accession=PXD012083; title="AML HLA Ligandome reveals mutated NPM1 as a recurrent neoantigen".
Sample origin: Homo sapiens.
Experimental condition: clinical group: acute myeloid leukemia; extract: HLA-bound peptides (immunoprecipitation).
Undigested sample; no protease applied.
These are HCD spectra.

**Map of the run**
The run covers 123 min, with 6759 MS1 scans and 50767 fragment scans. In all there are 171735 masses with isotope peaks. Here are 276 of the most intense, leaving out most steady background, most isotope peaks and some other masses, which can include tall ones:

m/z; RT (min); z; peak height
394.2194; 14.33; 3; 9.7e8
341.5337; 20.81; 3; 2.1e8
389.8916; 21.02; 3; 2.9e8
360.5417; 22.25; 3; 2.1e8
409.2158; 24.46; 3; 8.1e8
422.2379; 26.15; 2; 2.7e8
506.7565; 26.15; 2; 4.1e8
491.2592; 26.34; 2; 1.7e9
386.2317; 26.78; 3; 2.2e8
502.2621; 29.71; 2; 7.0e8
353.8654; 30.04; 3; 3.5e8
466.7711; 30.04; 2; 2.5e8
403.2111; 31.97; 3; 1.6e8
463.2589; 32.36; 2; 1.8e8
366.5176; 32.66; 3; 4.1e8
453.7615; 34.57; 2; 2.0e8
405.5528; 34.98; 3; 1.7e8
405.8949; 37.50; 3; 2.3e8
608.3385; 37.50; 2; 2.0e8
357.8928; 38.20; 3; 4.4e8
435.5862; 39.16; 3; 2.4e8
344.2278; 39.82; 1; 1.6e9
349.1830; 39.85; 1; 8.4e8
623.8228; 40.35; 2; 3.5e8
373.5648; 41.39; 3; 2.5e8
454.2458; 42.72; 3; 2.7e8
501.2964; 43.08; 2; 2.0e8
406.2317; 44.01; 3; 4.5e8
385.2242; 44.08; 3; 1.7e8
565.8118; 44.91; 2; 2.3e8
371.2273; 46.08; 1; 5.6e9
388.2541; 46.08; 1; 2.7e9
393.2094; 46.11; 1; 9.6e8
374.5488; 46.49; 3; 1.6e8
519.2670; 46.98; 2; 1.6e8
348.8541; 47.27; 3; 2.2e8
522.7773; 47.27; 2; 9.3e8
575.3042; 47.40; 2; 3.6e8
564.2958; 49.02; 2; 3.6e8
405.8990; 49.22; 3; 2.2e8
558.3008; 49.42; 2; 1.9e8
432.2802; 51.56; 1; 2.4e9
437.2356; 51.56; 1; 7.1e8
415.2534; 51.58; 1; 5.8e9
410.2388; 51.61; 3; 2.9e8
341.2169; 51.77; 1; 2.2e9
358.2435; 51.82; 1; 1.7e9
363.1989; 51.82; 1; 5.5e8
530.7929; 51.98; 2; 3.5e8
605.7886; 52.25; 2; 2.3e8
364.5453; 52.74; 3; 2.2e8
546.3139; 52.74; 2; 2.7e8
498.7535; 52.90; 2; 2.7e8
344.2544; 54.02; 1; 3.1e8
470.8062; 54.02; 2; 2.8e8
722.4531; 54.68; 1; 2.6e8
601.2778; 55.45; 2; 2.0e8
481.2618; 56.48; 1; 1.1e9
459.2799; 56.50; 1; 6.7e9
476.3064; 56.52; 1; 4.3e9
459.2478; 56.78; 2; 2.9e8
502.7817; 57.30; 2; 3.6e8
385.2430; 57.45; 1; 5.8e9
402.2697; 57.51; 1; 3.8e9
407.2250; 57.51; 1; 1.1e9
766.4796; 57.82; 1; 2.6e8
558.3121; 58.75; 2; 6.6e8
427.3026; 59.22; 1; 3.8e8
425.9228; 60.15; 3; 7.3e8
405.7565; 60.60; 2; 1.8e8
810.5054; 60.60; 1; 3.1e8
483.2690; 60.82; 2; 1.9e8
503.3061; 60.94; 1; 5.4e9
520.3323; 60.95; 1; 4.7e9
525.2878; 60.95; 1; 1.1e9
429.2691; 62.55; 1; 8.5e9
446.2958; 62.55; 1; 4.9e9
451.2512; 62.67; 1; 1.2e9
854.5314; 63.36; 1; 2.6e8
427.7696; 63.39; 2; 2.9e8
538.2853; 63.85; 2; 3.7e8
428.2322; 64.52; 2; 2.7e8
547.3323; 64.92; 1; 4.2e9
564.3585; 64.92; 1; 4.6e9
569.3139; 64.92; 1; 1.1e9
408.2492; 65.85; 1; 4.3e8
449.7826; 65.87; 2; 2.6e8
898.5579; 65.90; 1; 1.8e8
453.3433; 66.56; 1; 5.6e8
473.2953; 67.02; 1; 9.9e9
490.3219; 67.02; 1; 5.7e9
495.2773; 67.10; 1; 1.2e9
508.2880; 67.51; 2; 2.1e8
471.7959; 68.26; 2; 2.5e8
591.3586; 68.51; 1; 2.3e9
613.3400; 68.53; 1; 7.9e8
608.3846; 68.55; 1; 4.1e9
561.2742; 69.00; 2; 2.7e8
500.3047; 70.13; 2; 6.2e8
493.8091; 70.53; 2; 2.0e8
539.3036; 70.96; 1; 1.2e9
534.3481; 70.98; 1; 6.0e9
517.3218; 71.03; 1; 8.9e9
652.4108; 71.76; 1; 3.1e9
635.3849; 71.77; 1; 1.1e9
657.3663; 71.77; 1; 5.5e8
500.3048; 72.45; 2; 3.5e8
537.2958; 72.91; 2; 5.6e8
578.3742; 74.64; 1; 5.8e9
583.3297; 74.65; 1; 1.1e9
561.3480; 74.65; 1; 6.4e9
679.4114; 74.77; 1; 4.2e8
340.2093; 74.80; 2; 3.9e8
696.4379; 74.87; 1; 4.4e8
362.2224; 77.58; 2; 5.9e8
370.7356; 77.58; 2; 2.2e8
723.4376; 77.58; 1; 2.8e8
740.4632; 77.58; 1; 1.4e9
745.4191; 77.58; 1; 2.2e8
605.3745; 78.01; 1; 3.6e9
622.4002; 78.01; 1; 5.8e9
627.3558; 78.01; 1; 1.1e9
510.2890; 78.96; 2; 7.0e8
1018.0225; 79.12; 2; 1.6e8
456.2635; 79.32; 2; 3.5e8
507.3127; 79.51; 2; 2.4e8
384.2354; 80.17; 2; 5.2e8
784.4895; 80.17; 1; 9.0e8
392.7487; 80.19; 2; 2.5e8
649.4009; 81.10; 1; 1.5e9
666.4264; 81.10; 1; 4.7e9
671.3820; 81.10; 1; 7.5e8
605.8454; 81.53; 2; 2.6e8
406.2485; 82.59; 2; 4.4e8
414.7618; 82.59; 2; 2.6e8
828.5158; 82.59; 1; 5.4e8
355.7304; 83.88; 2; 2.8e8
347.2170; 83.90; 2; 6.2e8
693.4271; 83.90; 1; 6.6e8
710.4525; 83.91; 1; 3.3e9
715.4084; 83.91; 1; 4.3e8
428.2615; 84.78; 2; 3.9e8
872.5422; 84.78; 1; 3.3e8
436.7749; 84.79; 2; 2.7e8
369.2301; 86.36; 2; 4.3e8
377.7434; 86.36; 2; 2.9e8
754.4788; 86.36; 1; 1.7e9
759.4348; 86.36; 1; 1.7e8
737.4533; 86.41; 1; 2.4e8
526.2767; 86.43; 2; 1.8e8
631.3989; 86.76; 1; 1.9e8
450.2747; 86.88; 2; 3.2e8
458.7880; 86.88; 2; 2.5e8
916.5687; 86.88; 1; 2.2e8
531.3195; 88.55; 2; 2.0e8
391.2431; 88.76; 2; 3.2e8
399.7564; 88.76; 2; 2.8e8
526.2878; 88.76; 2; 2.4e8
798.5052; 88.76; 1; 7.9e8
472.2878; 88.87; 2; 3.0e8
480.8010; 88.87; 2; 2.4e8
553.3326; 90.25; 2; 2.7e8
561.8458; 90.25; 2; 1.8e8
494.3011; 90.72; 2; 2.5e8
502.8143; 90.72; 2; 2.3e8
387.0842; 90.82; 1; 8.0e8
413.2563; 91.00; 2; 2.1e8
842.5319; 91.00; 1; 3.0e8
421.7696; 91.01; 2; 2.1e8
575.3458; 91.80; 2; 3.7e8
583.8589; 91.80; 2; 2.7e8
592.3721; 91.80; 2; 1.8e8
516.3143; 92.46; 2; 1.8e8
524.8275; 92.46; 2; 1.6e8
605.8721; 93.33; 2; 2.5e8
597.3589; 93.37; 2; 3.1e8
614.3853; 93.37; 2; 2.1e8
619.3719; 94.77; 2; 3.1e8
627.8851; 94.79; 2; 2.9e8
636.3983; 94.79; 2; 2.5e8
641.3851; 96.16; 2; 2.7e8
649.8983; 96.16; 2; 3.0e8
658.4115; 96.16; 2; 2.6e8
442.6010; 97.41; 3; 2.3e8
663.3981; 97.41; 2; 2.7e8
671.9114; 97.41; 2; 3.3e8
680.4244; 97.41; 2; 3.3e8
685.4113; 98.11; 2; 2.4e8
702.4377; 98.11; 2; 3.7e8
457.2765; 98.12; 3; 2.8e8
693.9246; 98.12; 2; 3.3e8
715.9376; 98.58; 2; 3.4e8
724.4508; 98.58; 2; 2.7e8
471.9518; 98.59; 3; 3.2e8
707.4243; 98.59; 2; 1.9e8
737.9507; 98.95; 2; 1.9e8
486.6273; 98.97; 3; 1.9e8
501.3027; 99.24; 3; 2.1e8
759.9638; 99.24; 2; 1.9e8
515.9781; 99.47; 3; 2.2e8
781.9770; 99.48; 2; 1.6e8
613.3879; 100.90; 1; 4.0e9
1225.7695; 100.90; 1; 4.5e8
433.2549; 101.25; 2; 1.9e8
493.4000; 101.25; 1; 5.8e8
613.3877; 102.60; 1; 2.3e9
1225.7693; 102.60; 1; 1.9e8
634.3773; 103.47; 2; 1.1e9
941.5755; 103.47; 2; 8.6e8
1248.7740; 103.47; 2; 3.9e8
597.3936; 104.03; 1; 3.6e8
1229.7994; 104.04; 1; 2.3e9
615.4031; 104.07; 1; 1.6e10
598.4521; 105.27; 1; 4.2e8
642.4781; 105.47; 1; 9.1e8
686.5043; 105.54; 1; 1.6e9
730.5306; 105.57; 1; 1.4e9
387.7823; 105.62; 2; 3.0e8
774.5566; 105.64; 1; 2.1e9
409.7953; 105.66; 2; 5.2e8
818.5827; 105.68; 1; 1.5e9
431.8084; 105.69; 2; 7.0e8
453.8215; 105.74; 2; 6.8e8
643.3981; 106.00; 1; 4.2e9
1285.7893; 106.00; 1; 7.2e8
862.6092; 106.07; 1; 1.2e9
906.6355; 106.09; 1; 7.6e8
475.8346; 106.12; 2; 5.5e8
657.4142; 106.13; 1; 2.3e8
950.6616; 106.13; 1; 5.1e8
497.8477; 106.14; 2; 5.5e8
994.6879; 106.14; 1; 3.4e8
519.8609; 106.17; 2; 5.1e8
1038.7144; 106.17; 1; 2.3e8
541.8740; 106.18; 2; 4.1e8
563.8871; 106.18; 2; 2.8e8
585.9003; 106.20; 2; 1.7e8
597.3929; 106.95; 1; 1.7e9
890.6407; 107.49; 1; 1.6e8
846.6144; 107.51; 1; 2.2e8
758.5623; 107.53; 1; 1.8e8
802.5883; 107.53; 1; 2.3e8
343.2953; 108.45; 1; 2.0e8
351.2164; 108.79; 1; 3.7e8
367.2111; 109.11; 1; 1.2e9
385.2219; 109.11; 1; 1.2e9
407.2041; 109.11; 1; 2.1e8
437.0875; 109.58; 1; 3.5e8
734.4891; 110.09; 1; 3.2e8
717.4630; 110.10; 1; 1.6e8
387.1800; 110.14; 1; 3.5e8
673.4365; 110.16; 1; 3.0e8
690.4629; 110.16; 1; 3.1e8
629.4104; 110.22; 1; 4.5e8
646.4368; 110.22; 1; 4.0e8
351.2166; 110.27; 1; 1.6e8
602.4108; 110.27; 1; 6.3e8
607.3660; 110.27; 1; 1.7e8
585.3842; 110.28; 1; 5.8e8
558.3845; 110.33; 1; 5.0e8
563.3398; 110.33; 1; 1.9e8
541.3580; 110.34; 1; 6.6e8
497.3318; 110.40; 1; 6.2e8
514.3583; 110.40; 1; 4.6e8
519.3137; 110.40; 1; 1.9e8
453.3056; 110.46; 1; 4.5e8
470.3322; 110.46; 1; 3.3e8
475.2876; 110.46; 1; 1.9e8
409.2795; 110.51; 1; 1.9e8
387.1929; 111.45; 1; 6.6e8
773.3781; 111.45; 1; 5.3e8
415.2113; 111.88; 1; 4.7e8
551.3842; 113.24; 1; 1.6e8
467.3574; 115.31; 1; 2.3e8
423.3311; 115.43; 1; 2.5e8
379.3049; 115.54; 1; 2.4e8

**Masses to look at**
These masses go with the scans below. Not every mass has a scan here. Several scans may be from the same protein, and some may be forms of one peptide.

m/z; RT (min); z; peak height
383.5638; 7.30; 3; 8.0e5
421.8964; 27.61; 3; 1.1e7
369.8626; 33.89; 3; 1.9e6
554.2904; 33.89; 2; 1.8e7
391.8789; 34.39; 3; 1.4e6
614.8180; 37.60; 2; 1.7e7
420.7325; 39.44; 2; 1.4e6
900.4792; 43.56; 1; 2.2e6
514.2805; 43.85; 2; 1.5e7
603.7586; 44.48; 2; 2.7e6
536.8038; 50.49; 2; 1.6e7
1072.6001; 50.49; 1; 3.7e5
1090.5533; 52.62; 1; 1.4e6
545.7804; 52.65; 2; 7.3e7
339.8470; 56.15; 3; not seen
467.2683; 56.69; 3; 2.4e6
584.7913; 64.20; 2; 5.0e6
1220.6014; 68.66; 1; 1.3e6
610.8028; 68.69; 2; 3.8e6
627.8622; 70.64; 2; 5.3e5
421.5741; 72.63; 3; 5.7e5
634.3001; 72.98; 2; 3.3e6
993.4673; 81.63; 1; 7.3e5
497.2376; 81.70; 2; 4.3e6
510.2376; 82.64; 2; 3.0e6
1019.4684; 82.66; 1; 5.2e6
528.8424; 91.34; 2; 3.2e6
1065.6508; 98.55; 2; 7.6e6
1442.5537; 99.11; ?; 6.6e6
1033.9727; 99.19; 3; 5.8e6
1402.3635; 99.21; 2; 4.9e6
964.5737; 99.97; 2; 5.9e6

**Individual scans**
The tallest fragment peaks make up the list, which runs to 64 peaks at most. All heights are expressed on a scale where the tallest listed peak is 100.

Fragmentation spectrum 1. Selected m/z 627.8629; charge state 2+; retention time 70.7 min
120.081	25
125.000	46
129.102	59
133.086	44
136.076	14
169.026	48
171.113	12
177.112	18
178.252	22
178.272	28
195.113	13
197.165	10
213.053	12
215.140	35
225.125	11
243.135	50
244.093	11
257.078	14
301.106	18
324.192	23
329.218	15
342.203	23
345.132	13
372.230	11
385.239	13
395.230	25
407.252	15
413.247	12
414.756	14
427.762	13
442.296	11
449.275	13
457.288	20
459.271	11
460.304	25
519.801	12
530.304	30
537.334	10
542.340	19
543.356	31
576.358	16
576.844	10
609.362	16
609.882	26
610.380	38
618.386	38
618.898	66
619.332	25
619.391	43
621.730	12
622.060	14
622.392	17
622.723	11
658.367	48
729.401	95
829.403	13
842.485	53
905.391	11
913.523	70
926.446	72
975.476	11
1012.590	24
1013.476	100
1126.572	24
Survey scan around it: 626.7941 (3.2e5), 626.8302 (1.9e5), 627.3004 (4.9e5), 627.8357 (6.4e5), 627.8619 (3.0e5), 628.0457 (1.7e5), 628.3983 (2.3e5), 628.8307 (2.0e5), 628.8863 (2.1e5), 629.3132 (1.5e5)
Leading candidate: ELVALAQAVNAR
Match confidence: very high, 99%
Protein: Ubiquitin-like modifier-activating enzyme 1 (UBA1, P22314)
Fragment matches:
  215.140 a(2)
  225.125 b(2)-18
  243.135 b(2)
  324.192 b(3)-18
  342.203 b(3)
  395.230 b(4)-18
  459.271 y(4)
  530.304 y(5)
  658.367 y(6)
  729.401 y(7)
  842.485 y(8)
  913.523 y(9)
  1012.590 y(10)

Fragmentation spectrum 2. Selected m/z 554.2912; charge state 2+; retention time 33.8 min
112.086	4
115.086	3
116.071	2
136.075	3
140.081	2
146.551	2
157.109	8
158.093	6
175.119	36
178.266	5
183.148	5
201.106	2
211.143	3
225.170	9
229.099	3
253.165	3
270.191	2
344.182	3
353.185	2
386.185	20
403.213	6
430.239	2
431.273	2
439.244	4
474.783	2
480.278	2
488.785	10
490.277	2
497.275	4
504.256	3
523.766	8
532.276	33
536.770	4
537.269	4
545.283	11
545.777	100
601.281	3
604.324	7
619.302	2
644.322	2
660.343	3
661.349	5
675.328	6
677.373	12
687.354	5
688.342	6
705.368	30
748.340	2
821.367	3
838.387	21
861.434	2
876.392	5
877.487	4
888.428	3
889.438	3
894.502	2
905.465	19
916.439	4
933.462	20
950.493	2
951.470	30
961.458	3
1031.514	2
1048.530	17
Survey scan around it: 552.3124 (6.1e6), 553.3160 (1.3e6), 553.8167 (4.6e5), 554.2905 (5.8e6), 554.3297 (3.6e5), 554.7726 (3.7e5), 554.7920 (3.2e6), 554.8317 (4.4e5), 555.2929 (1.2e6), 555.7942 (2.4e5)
Leading candidate: RLYGNTPMR
Match confidence: very high, 99%
Protein: Bridge-like lipid transfer protein family member 2 (BLTP2, Q14667)
Fragment matches:
  112.086 imm(R-17)
  136.075 imm(Y)
  157.109 y(1)-18
  158.093 y(1)-17
  175.119 y(1)
  201.106 PM-28 internal
  229.099 PM internal
  253.165 b(2)-17
  270.191 b(2)
  344.182 b(6)-18^2+
  353.185 b(6)^2+
  386.185 y(3)-17
  403.213 y(3)
  490.277 b(4)
  504.256 y(4)
  545.283 p-18^2+
  545.777 p-17^2+
  601.281 y(5)-17
  604.324 b(5)
  675.328 y(6)
  677.373 a(6)
  687.354 b(6)-18
  688.342 b(6)-17
  705.368 b(6)
  821.367 y(7)-17
  838.387 y(7)
  905.465 a(8)
  916.439 b(8)-17
  933.462 b(8)
  951.470 y(8)

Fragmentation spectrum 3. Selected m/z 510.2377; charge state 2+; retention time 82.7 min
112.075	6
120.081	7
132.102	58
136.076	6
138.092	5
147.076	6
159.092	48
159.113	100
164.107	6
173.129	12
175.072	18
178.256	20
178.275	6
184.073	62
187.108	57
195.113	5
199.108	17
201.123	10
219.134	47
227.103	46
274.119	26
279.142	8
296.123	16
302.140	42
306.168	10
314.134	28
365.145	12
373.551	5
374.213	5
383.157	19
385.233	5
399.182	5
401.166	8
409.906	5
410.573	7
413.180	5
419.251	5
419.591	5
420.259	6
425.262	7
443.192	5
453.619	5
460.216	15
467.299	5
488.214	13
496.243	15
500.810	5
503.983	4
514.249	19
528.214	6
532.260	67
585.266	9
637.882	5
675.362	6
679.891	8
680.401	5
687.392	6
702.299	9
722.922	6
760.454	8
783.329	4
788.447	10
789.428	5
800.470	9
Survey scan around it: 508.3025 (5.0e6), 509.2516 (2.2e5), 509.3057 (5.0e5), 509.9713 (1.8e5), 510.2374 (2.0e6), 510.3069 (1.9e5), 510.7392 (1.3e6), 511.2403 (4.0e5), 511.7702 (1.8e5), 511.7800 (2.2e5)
Leading candidate: SVDWPESSL
Match confidence: very high, 99%
Protein: Protein ecdysoneless homolog (ECD, O95905)
Fragment matches:
  132.102 y(1)
  147.076 SS-28 internal
  159.092 imm(W)
  159.113 a(2)
  175.072 SS internal
  187.108 b(2)
  199.108 PE-28 internal
  201.123 y(2)-18
  219.134 y(2)
  227.103 PE internal
  296.123 PES-18 internal
  302.140 b(3)
  306.168 y(3)
  314.134 PES internal
  401.166 PESS internal
  413.180 WPE internal
  460.216 a(4)
  488.214 b(4)
  514.249 y(5)-18
  532.260 y(5)
  585.266 b(5)
  783.329 b(7)-18

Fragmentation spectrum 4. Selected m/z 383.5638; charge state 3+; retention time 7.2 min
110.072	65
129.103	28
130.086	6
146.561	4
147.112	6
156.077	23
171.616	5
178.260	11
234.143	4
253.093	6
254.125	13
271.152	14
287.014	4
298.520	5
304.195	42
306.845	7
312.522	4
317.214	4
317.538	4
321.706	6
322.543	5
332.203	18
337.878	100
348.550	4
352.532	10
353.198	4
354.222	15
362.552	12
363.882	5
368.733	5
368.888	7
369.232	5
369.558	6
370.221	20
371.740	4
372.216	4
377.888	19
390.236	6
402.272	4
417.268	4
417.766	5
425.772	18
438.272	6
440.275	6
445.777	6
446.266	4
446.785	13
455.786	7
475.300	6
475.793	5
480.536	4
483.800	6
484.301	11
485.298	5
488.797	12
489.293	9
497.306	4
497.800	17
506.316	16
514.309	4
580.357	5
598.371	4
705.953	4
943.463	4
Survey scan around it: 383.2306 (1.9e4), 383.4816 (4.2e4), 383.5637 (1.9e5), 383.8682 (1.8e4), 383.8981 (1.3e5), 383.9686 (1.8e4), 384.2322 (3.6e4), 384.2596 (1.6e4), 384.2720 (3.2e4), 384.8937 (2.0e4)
Leading candidate: NRVPLRRTH
Match confidence: very high, 99%
Protein: Large ribosomal subunit protein eL6 (RPL6, Q02878)
Fragment matches:
  110.072 imm(H)
  156.077 y(1)
  234.143 b(4)^2+
  254.125 b(2)-17
  271.152 b(2)
  353.198 b(3)-17
  368.733 b(6)^2+
  370.221 b(3)
  377.888 p-17^3+
  390.236 y(6)^2+
  438.272 b(7)-17^2+
  446.785 b(7)^2+
  488.797 b(8)-17^2+
  497.306 b(8)^2+
  580.357 b(5)

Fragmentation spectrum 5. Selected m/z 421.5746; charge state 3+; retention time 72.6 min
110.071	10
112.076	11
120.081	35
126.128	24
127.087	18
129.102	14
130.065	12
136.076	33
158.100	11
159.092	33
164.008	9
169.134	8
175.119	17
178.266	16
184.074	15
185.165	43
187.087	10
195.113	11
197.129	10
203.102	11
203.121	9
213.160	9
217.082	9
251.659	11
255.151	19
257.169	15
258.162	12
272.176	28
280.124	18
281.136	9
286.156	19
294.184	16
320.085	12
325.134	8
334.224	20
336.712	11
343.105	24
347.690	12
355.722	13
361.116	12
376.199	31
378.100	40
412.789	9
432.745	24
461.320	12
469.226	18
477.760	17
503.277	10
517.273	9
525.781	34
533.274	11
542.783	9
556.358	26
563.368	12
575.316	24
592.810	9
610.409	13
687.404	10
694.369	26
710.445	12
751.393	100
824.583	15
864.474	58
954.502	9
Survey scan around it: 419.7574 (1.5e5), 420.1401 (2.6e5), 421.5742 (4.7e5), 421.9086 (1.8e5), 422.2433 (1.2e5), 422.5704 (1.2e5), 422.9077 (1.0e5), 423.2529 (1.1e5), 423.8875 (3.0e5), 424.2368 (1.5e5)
Leading candidate: IVWLGPKYMR
Match confidence: very high, 99%
Protein: Very long chain fatty acid elongase 5 (ELOVL5, Q9NYP7)
Fragment matches:
  136.076 imm(Y)
  159.092 imm(W)
  175.119 y(1)
  185.165 a(2)
  213.160 b(2)
  258.162 VW-28 internal
  286.156 VW internal
  347.690 y(5)^2+
  376.199 y(6)^2+
  432.745 y(7)^2+
  469.226 y(3)
  517.273 y(8)-17^2+
  525.781 y(8)^2+
  575.316 y(9)^2+
  694.369 y(5)
  751.393 y(6)
  864.474 y(7)

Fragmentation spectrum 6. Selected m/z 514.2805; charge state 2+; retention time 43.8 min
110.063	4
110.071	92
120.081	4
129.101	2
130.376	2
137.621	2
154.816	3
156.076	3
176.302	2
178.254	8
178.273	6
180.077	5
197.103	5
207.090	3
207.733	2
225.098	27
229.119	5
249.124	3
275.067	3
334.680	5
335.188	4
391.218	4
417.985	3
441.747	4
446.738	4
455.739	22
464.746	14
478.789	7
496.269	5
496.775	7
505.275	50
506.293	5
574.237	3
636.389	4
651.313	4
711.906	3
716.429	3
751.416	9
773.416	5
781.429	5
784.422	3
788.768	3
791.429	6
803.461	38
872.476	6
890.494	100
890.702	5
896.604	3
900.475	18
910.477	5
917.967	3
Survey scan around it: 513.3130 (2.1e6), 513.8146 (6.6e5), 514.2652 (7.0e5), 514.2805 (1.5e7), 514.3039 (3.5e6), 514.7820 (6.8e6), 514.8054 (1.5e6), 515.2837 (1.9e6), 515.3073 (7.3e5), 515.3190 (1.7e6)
Leading candidate: HSSIRSLEV
Match confidence: very high, 99%
Protein: Bridge-like lipid transfer protein family member 2 (BLTP2, Q14667)
Fragment matches:
  110.071 imm(H)
  197.103 a(2)
  207.090 b(2)-18
  225.098 b(2)
  229.119 y(2)-18
  334.680 b(6)^2+
  391.218 b(7)^2+
  446.738 b(8)-18^2+
  455.739 b(8)^2+
  505.275 p-18^2+
  651.313 b(6)-17
  716.429 y(6)
  781.429 b(7)
  803.461 y(7)
  872.476 y(8)-18
  890.494 y(8)
  910.477 b(8)

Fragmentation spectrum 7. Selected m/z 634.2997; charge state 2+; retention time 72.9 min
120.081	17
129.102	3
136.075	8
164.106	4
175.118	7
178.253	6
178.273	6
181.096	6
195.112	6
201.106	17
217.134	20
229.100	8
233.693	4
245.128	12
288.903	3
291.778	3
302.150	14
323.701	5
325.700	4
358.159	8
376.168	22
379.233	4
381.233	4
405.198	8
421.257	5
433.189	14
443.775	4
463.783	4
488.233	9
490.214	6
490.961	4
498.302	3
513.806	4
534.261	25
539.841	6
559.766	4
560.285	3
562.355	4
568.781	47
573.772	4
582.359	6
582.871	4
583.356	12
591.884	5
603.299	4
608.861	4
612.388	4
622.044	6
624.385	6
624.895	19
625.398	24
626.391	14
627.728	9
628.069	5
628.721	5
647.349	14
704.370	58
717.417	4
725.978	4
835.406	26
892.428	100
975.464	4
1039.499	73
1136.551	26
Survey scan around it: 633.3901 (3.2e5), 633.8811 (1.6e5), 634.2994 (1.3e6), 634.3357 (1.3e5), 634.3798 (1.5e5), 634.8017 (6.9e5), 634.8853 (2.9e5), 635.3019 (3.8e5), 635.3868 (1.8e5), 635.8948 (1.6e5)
Leading candidate: MPFGMGLGNTSR
Match confidence: very high, 99%
Protein: Trinucleotide repeat-containing gene 6B protein (TNRC6B, Q9UPQ9)
Fragment matches:
  120.081 imm(F)
  175.118 y(1)
  201.106 a(2)
  217.134 PF-28 internal
  229.100 b(2)
  245.128 PF internal
  302.150 PFG internal
  358.159 b(3)-18
  376.168 b(3)
  433.189 b(4)
  490.214 PFGMG internal
  534.261 y(5)
  568.781 y(11)^2+
  603.299 PFGMGL internal
  647.349 y(6)
  704.370 y(7)
  835.406 y(8)
  892.428 y(9)
  1039.499 y(10)
  1136.551 y(11)

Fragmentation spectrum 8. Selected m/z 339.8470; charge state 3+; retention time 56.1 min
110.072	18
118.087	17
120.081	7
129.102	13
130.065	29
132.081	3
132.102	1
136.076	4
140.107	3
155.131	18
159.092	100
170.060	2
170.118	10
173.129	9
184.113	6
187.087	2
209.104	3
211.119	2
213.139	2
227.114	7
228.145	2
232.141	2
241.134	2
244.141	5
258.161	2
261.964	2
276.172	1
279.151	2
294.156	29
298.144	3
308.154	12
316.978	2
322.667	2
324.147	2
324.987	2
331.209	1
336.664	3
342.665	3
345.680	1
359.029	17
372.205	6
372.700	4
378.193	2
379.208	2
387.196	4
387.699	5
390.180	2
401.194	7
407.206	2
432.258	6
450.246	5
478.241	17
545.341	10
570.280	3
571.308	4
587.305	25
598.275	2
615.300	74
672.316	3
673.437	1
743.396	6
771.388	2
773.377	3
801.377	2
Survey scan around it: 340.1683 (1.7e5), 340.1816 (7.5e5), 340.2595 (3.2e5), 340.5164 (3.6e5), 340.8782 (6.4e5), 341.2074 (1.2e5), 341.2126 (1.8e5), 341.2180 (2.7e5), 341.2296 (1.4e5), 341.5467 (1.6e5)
Leading candidate: SRYAHWVV
Match confidence: very high, 99%
Protein: Transportin-1 (TNPO1, Q92973) (or a close relative)
Fragment matches:
  110.072 imm(H)
  118.087 y(1)
  136.076 imm(Y)
  159.092 imm(W)
  209.104 AH internal
  227.114 b(2)-17
  244.141 b(2)
  308.154 b(5)^2+
  324.147 HW internal
  379.208 a(3)
  387.699 y(6)^2+
  390.180 b(3)-17
  401.194 b(6)^2+
  407.206 b(3)
  450.246 a(4)
  478.241 b(4)
  587.305 a(5)
  598.275 b(5)-17
  615.300 b(5)
  801.377 b(6)

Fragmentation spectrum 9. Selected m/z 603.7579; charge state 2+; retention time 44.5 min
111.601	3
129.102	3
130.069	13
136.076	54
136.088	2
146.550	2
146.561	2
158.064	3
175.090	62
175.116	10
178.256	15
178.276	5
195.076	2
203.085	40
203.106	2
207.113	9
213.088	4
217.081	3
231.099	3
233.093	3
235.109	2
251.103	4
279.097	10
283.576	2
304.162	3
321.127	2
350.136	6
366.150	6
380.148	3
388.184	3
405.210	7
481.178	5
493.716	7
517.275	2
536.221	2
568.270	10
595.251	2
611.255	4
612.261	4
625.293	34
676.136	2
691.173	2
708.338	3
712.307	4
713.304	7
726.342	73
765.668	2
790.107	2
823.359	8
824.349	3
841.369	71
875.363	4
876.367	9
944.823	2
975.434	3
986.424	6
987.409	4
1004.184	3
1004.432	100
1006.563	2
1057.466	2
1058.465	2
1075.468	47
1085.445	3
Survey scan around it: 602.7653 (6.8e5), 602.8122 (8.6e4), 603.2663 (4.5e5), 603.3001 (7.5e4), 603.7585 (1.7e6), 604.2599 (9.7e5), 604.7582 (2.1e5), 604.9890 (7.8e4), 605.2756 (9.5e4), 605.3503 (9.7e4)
Leading candidate: MAYDTGYTER
Match confidence: very high, 99%
Protein: Dipeptidyl peptidase 9 (DPP9, Q86TI2)
Fragment matches:
  136.076 imm(Y)
  175.090 a(2)
  175.116 y(1)
  203.085 b(2)
  207.113 AY-28 internal
  213.088 TE-18 internal
  217.081 DT internal
  231.099 TE internal
  235.109 AY internal
  251.103 YD-28 internal
  279.097 YD internal
  304.162 y(2)
  350.136 AYD internal
  366.150 b(3)
  380.148 YDT internal
  388.184 y(3)-17
  405.210 y(3)
  481.178 b(4)
  493.716 y(8)-18^2+
  568.270 y(4)
  595.251 p-17^2+
  625.293 y(5)
  708.338 y(6)-18
  726.342 y(6)
  823.359 y(7)-18
  824.349 y(7)-17
  841.369 y(7)
  986.424 y(8)-18
  987.409 y(8)-17
  1004.432 y(8)
  1057.466 y(9)-18
  1058.465 y(9)-18 13C
  1075.468 y(9)

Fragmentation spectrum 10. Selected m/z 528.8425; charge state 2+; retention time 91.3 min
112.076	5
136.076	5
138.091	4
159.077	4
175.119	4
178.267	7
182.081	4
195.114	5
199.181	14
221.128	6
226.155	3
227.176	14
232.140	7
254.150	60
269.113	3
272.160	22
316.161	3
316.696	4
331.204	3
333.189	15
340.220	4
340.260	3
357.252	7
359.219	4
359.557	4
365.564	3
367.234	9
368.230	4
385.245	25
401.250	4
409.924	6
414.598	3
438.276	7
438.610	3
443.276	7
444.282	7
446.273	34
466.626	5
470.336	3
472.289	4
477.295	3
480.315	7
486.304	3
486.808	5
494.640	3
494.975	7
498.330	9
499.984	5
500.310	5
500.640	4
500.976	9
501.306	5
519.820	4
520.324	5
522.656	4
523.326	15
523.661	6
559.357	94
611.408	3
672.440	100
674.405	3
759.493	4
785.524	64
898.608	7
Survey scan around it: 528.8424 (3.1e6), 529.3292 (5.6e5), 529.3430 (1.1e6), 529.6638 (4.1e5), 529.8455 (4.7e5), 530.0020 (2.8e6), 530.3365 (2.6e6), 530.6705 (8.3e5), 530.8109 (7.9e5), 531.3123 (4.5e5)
Leading candidate: GTILIILTGR
Match confidence: very high, 99%
Protein: Large ribosomal subunit protein eL6 (RPL6, Q02878)
Fragment matches:
  159.077 b(2)
  175.119 y(1)
  199.181 IL-28 internal
  227.176 IL internal
  232.140 y(2)
  254.150 b(3)-18
  272.160 b(3)
  316.161 y(3)-17
  333.189 y(3)
  340.260 ILI internal
  357.252 a(4)
  367.234 b(4)-18
  385.245 b(4)
  446.273 y(4)
  470.336 a(5)
  480.315 b(5)-18
  498.330 b(5)
  520.324 p-17^2+
  559.357 y(5)
  611.408 b(6)
  672.440 y(6)
  785.524 y(7)
  898.608 y(8)

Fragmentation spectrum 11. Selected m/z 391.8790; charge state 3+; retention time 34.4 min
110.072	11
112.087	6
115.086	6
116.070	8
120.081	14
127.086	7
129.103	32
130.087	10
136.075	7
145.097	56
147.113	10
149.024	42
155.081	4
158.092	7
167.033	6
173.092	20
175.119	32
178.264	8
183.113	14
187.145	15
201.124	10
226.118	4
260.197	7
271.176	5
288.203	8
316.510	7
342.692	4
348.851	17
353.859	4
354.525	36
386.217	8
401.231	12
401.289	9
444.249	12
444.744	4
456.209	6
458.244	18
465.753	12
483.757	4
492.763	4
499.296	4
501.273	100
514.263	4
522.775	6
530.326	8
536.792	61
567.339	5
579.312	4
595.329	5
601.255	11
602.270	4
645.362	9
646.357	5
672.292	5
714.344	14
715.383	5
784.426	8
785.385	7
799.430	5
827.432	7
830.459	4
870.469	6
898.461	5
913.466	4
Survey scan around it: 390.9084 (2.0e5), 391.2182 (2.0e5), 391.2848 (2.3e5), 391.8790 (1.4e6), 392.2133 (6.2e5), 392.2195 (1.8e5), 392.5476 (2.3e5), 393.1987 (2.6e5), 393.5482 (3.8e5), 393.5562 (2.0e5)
Leading candidate: TAAERDEILR
Match confidence: very high, 99%
Protein: Coiled-coil-helix-coiled-coil-helix domain-containing protein 7 (CHCHD7, Q9BUK0)
Fragment matches:
  112.087 imm(R-17)
  145.097 a(2)
  155.081 b(2)-18
  158.092 y(1)-17
  173.092 b(2)
  175.119 y(1)
  226.118 b(3)-18
  271.176 y(2)-17
  288.203 y(2)
  401.231 y(6)^2+
  401.289 y(3)
  465.753 y(7)^2+
  492.763 y(8)-17^2+
  501.273 y(8)^2+
  514.263 RDEI internal
  530.326 y(4)
  536.792 y(9)^2+
  645.362 y(5)
  784.426 y(6)-17
  913.466 y(7)-17

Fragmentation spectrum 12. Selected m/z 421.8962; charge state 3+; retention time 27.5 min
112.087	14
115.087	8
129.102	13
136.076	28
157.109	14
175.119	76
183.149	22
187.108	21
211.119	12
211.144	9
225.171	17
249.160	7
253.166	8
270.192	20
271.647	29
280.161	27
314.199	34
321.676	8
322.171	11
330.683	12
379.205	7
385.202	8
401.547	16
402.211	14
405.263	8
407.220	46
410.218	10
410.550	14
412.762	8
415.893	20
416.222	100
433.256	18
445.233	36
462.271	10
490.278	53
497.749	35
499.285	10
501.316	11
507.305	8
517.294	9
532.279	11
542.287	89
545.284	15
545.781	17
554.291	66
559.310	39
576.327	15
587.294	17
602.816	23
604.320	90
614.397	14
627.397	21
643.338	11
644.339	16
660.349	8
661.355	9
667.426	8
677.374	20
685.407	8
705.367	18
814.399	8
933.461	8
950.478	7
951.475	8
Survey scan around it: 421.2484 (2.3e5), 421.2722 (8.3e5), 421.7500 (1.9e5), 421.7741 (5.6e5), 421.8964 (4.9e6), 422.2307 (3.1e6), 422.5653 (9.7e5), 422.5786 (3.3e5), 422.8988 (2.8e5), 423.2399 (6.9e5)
Relative to scan 2, the neutral mass is about 156.10 Da heavier. Recurring here: that scan's b(2), b(4), b(5), b(6), b(8) and y(1). Moved by the same mass: scan 2's y(3) to 559.310 (y(4) here).
Leading candidate: RLYGNTPMRR
Match confidence: very high, 99%
Protein: Bridge-like lipid transfer protein family member 2 (BLTP2, Q14667)
Fragment matches:
  112.087 imm(R-17)
  136.076 imm(Y)
  157.109 y(1)-18
  175.119 y(1)
  253.166 b(2)-17
  270.192 b(2)
  271.647 y(4)-17^2+
  280.161 y(4)^2+
  321.676 y(5)-18^2+
  322.171 y(5)-17^2+
  330.683 y(5)^2+
  385.202 PMR internal
  405.263 a(3)
  415.893 p-18^3+
  416.222 y(7)^2+
  433.256 b(3)
  445.233 y(3)-17
  490.278 b(4)
  497.749 y(8)^2+
  542.287 y(4)-17
  545.284 b(9)^2+
  545.781 y(9)-17^2+
  554.291 y(9)^2+
  559.310 y(4)
  576.327 a(5)
  587.294 b(5)-17
  604.320 b(5)
  643.338 y(5)-17
  677.374 a(6)
  705.367 b(6)
  814.399 y(7)-17
  933.461 b(8)

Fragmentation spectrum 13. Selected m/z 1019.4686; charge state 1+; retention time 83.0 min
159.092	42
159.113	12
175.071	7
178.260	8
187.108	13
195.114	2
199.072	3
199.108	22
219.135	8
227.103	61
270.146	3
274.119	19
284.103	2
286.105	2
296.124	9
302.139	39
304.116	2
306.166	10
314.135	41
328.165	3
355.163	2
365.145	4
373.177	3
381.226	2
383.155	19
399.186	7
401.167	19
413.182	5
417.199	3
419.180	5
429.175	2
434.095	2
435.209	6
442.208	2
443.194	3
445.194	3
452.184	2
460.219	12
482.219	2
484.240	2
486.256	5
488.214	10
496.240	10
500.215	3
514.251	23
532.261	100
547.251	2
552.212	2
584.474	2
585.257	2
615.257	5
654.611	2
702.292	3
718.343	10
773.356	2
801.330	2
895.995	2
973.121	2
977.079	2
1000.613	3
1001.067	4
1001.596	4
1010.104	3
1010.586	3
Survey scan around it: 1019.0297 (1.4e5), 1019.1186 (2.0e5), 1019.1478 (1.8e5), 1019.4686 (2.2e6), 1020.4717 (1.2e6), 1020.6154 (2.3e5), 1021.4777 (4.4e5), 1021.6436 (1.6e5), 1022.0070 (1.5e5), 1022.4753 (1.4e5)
Same neutral mass as scan 3, at another charge and at about the same time. Shared peaks include that scan's b(2), b(3), b(4), y(2), y(3) and y(5).
Leading candidate: SVDWPESSL
Match confidence: very high, 99%
Protein: Protein ecdysoneless homolog (ECD, O95905)
Fragment matches:
  159.092 imm(W)
  159.113 a(2)
  175.071 SS internal
  187.108 b(2)
  199.108 PE-28 internal
  219.135 y(2)
  227.103 PE internal
  286.105 ESS-18 internal
  296.124 PES-18 internal
  302.139 b(3)
  304.116 ESS internal
  306.166 y(3)
  314.135 PES internal
  401.167 PESS internal
  413.182 WPE internal
  417.199 y(4)-18
  435.209 y(4)
  460.219 a(4)
  488.214 b(4)
  500.215 WPES internal
  514.251 y(5)-18
  532.261 y(5)
  718.343 y(6)
  801.330 b(7)

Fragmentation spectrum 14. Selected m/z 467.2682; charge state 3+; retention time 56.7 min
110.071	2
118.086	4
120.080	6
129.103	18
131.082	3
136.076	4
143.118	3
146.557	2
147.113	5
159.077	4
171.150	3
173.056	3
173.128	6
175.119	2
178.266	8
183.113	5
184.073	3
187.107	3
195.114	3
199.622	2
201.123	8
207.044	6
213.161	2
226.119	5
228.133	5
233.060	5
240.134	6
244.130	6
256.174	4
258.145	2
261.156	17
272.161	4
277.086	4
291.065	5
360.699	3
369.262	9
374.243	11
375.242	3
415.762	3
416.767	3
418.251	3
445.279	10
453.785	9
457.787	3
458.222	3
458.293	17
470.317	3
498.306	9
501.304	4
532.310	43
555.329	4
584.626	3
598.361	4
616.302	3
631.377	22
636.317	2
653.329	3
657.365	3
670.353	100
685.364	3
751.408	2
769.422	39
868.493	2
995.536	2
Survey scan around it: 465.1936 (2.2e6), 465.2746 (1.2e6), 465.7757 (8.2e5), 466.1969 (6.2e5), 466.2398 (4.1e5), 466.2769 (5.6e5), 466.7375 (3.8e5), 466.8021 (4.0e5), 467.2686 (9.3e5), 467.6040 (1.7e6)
Leading candidate: RVIEGDVVSALNK
Match confidence: very high, 99%
Protein: LIM and senescent cell antigen-like-containing domain protein 1 (LIMS1, P48059)
Fragment matches:
  120.080 b(2)-17^2+
  129.103 y(1)-18
  131.082 y(2)^2+
  147.113 y(1)
  159.077 SA internal
  173.056 GD internal
  187.107 VS internal
  213.161 VI internal
  228.133 LN internal
  244.130 y(2)-17
  256.174 b(2)
  258.145 y(5)-17^2+
  261.156 y(2)
  272.161 SAL internal
  369.262 b(3)
  374.243 y(3)
  445.279 y(4)
  498.306 b(4)
  532.310 y(5)
  555.329 b(5)
  631.377 y(6)
  653.329 b(6)-17
  670.353 b(6)
  751.408 b(7)-18
  769.422 b(7)
  868.493 b(8)

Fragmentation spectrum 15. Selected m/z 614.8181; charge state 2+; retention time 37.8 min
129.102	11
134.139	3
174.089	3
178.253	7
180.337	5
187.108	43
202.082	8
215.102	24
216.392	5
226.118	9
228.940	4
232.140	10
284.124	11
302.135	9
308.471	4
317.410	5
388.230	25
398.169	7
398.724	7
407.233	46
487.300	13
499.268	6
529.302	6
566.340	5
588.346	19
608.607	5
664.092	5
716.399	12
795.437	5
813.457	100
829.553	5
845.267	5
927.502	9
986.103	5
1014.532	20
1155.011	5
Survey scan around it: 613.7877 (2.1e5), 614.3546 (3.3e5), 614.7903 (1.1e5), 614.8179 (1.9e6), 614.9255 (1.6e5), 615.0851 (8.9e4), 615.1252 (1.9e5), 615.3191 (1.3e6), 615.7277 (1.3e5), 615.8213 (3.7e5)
Leading candidate: DVSNPQTVGVGR
Match confidence: very high, 99%
Protein: Sorting nexin-3 (SNX3, O60493)
Fragment matches:
  174.089 SN-28 internal
  187.108 a(2)
  202.082 SN internal
  215.102 b(2)
  226.118 PQ internal
  232.140 y(2)
  284.124 b(3)-18
  302.135 b(3)
  388.230 y(4)
  398.169 b(4)-18
  398.724 y(8)-17^2+
  407.233 y(8)^2+
  487.300 y(5)
  588.346 y(6)
  716.399 y(7)
  813.457 y(8)
  927.502 y(9)
  1014.532 y(10)

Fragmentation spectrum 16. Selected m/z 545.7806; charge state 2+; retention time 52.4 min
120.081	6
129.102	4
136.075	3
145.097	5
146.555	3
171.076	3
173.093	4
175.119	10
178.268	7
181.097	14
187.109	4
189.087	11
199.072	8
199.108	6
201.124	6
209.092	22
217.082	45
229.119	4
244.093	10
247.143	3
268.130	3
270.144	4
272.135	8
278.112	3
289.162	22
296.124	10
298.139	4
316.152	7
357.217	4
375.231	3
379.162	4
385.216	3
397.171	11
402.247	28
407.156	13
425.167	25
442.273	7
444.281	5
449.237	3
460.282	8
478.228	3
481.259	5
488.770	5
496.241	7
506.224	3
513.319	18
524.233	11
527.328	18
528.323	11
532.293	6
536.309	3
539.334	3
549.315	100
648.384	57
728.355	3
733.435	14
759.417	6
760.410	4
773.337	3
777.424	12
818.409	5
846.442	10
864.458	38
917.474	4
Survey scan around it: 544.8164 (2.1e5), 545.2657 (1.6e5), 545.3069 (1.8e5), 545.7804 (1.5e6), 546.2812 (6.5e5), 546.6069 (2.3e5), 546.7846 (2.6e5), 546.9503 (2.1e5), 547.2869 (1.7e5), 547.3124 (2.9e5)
Leading candidate: EPSEVFINR
Match confidence: very high, 99%
Protein: Paraspeckle component 1 (PSPC1, Q8WXF1)
Fragment matches:
  120.081 imm(F)
  175.119 y(1)
  189.087 SE-28 internal
  199.072 SE-18 internal
  199.108 a(2)
  201.124 EV-28 internal
  209.092 b(2)-18
  217.082 SE internal
  229.119 EV internal
  247.143 VF internal
  272.135 y(2)-17
  289.162 y(2)
  296.124 b(3)-18
  298.139 SEV-18 internal
  316.152 SEV internal
  385.216 y(3)-17
  402.247 y(3)
  425.167 b(4)-18
  481.259 y(8)^2+
  524.233 b(5)-18
  532.293 y(4)-17
  549.315 y(4)
  648.384 y(5)
  759.417 y(6)-18
  777.424 y(6)
  846.442 y(7)-18
  864.458 y(7)

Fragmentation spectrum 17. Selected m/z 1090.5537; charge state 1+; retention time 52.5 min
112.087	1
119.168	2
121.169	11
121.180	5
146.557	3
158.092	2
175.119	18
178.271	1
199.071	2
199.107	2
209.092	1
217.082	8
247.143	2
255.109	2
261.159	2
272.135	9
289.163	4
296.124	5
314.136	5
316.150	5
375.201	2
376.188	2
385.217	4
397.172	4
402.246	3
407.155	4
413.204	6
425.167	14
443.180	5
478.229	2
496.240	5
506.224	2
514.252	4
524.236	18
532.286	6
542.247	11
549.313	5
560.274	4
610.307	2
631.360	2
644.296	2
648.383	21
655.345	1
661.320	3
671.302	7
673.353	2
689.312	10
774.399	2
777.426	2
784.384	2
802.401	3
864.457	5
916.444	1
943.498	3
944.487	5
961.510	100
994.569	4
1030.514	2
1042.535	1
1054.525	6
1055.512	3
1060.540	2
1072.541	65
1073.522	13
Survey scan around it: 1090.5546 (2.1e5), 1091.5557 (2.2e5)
The same neutral mass as scan 16, at another charge and at about the same time. The peaks in common include that scan's y(1), y(2), y(3), y(4), y(5), y(6) and y(7).
Leading candidate: EPSEVFINR
Match confidence: very high, 99%
Protein: Paraspeckle component 1 (PSPC1, Q8WXF1)
Fragment matches:
  112.087 imm(R-17)
  175.119 y(1)
  199.071 SE-18 internal
  199.107 a(2)
  217.082 SE internal
  247.143 VF internal
  261.159 FI internal
  289.163 y(2)
  314.136 b(3)
  316.150 SEV internal
  375.201 FIN internal
  376.188 EVF internal
  402.246 y(3)
  413.204 PSEV internal
  425.167 b(4)-18
  443.180 b(4)
  514.252 a(5)
  524.236 b(5)-18
  532.286 y(4)-17
  542.247 b(5)
  549.313 y(4)
  560.274 PSEVF internal
  631.360 y(5)-17
  648.383 y(5)
  661.320 a(6)
  671.302 b(6)-18
  673.353 PSEVFI internal
  689.312 b(6)
  774.399 a(7)
  777.426 y(6)
  784.384 b(7)-18
  802.401 b(7)
  864.457 y(7)
  916.444 b(8)
  943.498 y(8)-18
  944.487 y(8)-17
  961.510 y(8)
  1072.541 p-18
  1073.522 p-17

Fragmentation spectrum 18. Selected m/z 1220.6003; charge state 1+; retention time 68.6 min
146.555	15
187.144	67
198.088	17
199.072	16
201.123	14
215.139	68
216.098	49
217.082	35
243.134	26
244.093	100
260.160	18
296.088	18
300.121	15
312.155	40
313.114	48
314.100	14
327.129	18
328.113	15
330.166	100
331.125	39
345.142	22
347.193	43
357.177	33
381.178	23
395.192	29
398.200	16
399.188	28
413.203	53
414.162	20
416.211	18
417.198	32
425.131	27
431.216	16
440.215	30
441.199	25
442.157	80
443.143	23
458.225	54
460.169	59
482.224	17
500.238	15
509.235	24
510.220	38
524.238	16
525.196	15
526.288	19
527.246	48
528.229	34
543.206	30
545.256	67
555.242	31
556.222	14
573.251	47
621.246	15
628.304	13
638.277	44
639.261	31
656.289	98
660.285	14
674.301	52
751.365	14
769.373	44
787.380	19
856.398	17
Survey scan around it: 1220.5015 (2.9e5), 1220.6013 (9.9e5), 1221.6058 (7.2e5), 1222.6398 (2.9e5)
Leading candidate: TIDQSELSSQL
Match confidence: very high, 99%
Protein: TOX high mobility group box family member 4 (TOX4, O94842)
Fragment matches:
  187.144 a(2)
  215.139 b(2)
  260.160 y(2)
  313.114 DQS-18 internal
  327.129 QSE-18 internal
  330.166 b(3)
  331.125 DQS internal
  345.142 QSE internal
  347.193 y(3)
  357.177 IDQ internal
  416.211 y(4)-18
  417.198 SELS internal
  458.225 b(4)
  460.169 DQSE internal
  527.246 b(5)-18
  528.229 b(5)-17
  545.256 b(5)
  656.289 b(6)-18
  674.301 b(6)
  769.373 b(7)-18
  787.380 b(7)
  856.398 b(8)-18

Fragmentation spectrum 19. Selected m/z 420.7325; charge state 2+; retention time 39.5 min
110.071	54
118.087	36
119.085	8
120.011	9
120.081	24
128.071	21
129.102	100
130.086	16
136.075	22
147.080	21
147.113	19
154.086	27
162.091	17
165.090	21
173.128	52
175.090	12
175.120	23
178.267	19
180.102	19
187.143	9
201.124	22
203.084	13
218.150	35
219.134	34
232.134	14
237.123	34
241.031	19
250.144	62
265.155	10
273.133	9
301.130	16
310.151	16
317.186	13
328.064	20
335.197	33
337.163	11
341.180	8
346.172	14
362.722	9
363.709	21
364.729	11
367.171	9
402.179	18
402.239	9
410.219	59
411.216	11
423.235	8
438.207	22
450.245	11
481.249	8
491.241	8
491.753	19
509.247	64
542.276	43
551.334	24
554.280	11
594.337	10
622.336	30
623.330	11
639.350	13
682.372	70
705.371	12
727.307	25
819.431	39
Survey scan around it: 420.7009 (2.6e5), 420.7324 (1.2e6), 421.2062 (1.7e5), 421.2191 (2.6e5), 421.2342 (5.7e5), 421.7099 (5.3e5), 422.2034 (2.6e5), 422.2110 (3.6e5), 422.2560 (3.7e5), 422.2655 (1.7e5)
Leading candidate: ATHGAALTV
Match confidence: very high, 99%
Protein: Paraspeckle component 1 (PSPC1, Q8WXF1)
Fragment matches:
  110.071 imm(H)
  118.087 y(1)
  201.124 y(2)-18
  219.134 y(2)
  310.151 b(3)
  337.163 HGAA internal
  367.171 b(4)
  438.207 b(5)
  481.249 a(6)
  491.241 b(6)-18
  509.247 b(6)
  594.337 a(7)
  622.336 b(7)
  705.371 b(8)-18

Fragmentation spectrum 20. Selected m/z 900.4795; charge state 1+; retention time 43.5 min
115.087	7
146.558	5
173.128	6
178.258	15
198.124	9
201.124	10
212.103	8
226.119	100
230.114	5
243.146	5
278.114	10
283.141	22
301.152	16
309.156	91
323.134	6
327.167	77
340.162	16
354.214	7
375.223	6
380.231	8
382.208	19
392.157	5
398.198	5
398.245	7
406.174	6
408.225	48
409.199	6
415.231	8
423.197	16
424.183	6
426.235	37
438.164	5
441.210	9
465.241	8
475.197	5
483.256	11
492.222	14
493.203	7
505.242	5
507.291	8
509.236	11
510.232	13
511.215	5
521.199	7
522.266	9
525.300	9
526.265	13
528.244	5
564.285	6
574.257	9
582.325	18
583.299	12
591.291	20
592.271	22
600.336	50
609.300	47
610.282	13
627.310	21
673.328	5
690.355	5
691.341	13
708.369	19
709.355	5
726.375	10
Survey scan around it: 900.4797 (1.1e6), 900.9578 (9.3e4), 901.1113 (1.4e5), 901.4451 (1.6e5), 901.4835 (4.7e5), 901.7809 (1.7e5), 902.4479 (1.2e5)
Leading candidate: VSNPQTVGV
Match confidence: very high, 99%
Protein: Sorting nexin-3 (SNX3, O60493)
Fragment matches:
  301.152 b(3)
  309.156 PQT-18 internal
  327.167 PQT internal
  340.162 NPQ internal
  375.223 y(4)
  398.198 b(4)
  426.235 PQTV internal
  441.210 NPQT internal
  483.256 PQTVG internal
  509.236 b(5)-17
  526.265 b(5)
  582.325 y(6)-18
  583.299 y(6)-17
  600.336 y(6)
  609.300 b(6)-18
  610.282 b(6)-17
  627.310 b(6)
  708.369 b(7)-18
  709.355 b(7)-17
  726.375 b(7)

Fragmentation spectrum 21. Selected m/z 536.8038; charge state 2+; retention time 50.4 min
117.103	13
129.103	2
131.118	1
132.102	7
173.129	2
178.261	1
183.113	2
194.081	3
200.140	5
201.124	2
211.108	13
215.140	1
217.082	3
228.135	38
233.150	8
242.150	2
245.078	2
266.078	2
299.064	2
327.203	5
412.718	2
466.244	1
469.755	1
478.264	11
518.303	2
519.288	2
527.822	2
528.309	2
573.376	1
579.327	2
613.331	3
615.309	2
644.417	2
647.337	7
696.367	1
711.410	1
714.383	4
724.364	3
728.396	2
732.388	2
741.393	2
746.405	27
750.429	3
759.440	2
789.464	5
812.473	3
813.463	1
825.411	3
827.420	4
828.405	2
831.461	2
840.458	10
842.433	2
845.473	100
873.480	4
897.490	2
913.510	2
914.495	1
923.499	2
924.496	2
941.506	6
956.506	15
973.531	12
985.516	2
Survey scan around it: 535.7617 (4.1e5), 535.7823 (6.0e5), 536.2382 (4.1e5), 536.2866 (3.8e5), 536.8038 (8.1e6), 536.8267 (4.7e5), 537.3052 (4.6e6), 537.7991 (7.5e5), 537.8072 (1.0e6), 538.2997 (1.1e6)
Leading candidate: VQVVREETL
Match confidence: very high, 99%
Protein: Transmembrane protein 161A (TMEM161A, Q9NX61)
Fragment matches:
  132.102 y(1)
  200.140 a(2)
  211.108 b(2)-17
  215.140 y(2)-18
  228.135 b(2)
  233.150 y(2)
  327.203 b(3)
  478.264 y(8)-18^2+
  647.337 y(5)
  711.410 b(6)
  728.396 y(6)-18
  746.405 y(6)
  840.458 b(7)
  845.473 y(7)
  913.510 a(8)
  923.499 b(8)-18
  924.496 b(8)-18 13C
  941.506 b(8)
  956.506 y(8)-17
  973.531 y(8)

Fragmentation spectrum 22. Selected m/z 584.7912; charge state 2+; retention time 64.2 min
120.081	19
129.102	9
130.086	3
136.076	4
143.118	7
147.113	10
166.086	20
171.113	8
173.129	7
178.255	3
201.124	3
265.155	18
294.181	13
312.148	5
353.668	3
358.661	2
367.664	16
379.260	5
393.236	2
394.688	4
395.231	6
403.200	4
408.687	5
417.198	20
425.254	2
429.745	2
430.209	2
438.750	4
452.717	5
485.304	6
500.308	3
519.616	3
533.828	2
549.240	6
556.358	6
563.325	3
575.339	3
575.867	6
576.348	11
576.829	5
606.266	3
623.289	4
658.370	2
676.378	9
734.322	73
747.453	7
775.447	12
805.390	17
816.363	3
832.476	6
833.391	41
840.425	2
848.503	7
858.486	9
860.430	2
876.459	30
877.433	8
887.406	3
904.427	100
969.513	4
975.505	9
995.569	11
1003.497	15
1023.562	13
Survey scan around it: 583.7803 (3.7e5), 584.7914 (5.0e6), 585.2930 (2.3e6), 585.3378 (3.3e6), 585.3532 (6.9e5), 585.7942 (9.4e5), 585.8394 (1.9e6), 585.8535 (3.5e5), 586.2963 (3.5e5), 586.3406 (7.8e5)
Leading candidate: NRYDGQVAVF
Match confidence: very high, 99%
Protein: Ubiquitin-like modifier-activating enzyme 1 (UBA1, P22314)
Fragment matches:
  120.081 imm(F)
  136.076 imm(Y)
  143.118 VA-28 internal
  166.086 y(1)
  171.113 VA internal
  265.155 y(2)
  358.661 b(6)-18^2+
  367.664 b(6)^2+
  408.687 b(7)-17^2+
  417.198 b(7)^2+
  452.717 b(8)^2+
  549.240 b(4)
  606.266 b(5)
  734.322 b(6)
  816.363 b(7)-17
  833.391 b(7)
  887.406 b(8)-17
  904.427 b(8)
  975.505 a(9)
  1003.497 b(9)

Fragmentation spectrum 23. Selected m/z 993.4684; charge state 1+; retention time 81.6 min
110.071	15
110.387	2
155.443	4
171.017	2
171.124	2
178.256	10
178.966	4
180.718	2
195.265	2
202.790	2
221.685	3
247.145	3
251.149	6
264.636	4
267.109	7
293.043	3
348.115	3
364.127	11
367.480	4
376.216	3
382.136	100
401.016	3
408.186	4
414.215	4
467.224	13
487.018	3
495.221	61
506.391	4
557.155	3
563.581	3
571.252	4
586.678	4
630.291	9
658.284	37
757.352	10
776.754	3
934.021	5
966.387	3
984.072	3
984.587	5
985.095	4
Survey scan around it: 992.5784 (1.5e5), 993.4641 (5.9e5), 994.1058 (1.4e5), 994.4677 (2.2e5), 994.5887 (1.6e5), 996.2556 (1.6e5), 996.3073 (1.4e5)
Leading candidate: DEHLYVAF
Match confidence: high, 90%
Protein: Crooked neck-like protein 1 (CRNKL1, Q9BZJ0)
Fragment matches:
  110.071 imm(H)
  251.149 HL internal
  267.109 EH internal
  382.136 b(3)
  414.215 HLY internal
  467.224 a(4)
  495.221 b(4)
  630.291 a(5)
  658.284 b(5)
  757.352 b(6)

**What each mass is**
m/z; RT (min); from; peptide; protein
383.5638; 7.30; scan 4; NRVPLRRTH; RPL6
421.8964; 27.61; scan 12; RLYGNTPMRR; BLTP2
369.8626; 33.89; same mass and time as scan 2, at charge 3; RLYGNTPMR; BLTP2
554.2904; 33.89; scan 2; RLYGNTPMR; BLTP2
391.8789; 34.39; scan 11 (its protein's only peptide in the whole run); TAAERDEILR; CHCHD7 (rests on one peptide)
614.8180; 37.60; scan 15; DVSNPQTVGVGR; SNX3
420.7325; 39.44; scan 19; ATHGAALTV; PSPC1
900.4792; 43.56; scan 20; VSNPQTVGV; SNX3
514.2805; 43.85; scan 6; HSSIRSLEV; BLTP2
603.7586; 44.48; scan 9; MAYDTGYTER; DPP9
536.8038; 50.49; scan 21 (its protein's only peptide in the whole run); VQVVREETL; TMEM161A (rests on one peptide)
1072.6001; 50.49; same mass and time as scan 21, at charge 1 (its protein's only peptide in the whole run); VQVVREETL; TMEM161A (rests on one peptide)
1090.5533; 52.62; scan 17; EPSEVFINR; PSPC1
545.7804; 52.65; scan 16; EPSEVFINR; PSPC1
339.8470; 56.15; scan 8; SRYAHWVV; TNPO1 (or a close relative)
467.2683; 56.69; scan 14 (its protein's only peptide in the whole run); RVIEGDVVSALNK; LIMS1 (rests on one peptide)
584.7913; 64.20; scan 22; NRYDGQVAVF; UBA1
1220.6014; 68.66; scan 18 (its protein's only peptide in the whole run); TIDQSELSSQL; TOX4 (rests on one peptide)
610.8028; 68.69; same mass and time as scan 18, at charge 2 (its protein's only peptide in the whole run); TIDQSELSSQL; TOX4 (rests on one peptide)
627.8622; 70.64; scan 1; ELVALAQAVNAR; UBA1
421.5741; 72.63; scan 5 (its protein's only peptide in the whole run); IVWLGPKYMR; ELOVL5 (rests on one peptide)
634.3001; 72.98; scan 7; MPFGMGLGNTSR; TNRC6B
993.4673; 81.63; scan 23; DEHLYVAF; CRNKL1
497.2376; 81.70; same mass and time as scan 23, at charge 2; DEHLYVAF; CRNKL1
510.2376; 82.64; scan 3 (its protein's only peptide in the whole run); SVDWPESSL; ECD (rests on one peptide)
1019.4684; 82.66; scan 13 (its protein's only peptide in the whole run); SVDWPESSL; ECD (rests on one peptide)
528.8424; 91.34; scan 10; GTILIILTGR; RPL6
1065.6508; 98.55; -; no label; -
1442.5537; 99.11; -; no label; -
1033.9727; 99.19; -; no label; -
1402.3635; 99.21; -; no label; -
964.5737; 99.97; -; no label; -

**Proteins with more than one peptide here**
- Scans 1 and 22: 2 peptides of Ubiquitin-like modifier-activating enzyme 1 (UBA1, P22314). These scans cover residues 357-368 and 449-458 of its 1058 residues.
- Scans 2, 6 and 12: 3 peptides of Bridge-like lipid transfer protein family member 2 (BLTP2, Q14667). These scans cover residues 652-660 and 952-961 of its 2235 residues.
- Scans 4 and 10: 2 peptides of Large ribosomal subunit protein eL6 (RPL6, Q02878). These scans cover residues 147-156 and 182-190 of its 288 residues.
- Scans 15 and 20: 2 peptides of Sorting nexin-3 (SNX3, O60493). These scans cover residues 32-43 of its 162 residues.
- Scans 16, 17 and 19: 2 peptides of Paraspeckle component 1 (PSPC1, Q8WXF1). These scans cover residues 107-115 and 152-160 of its 523 residues.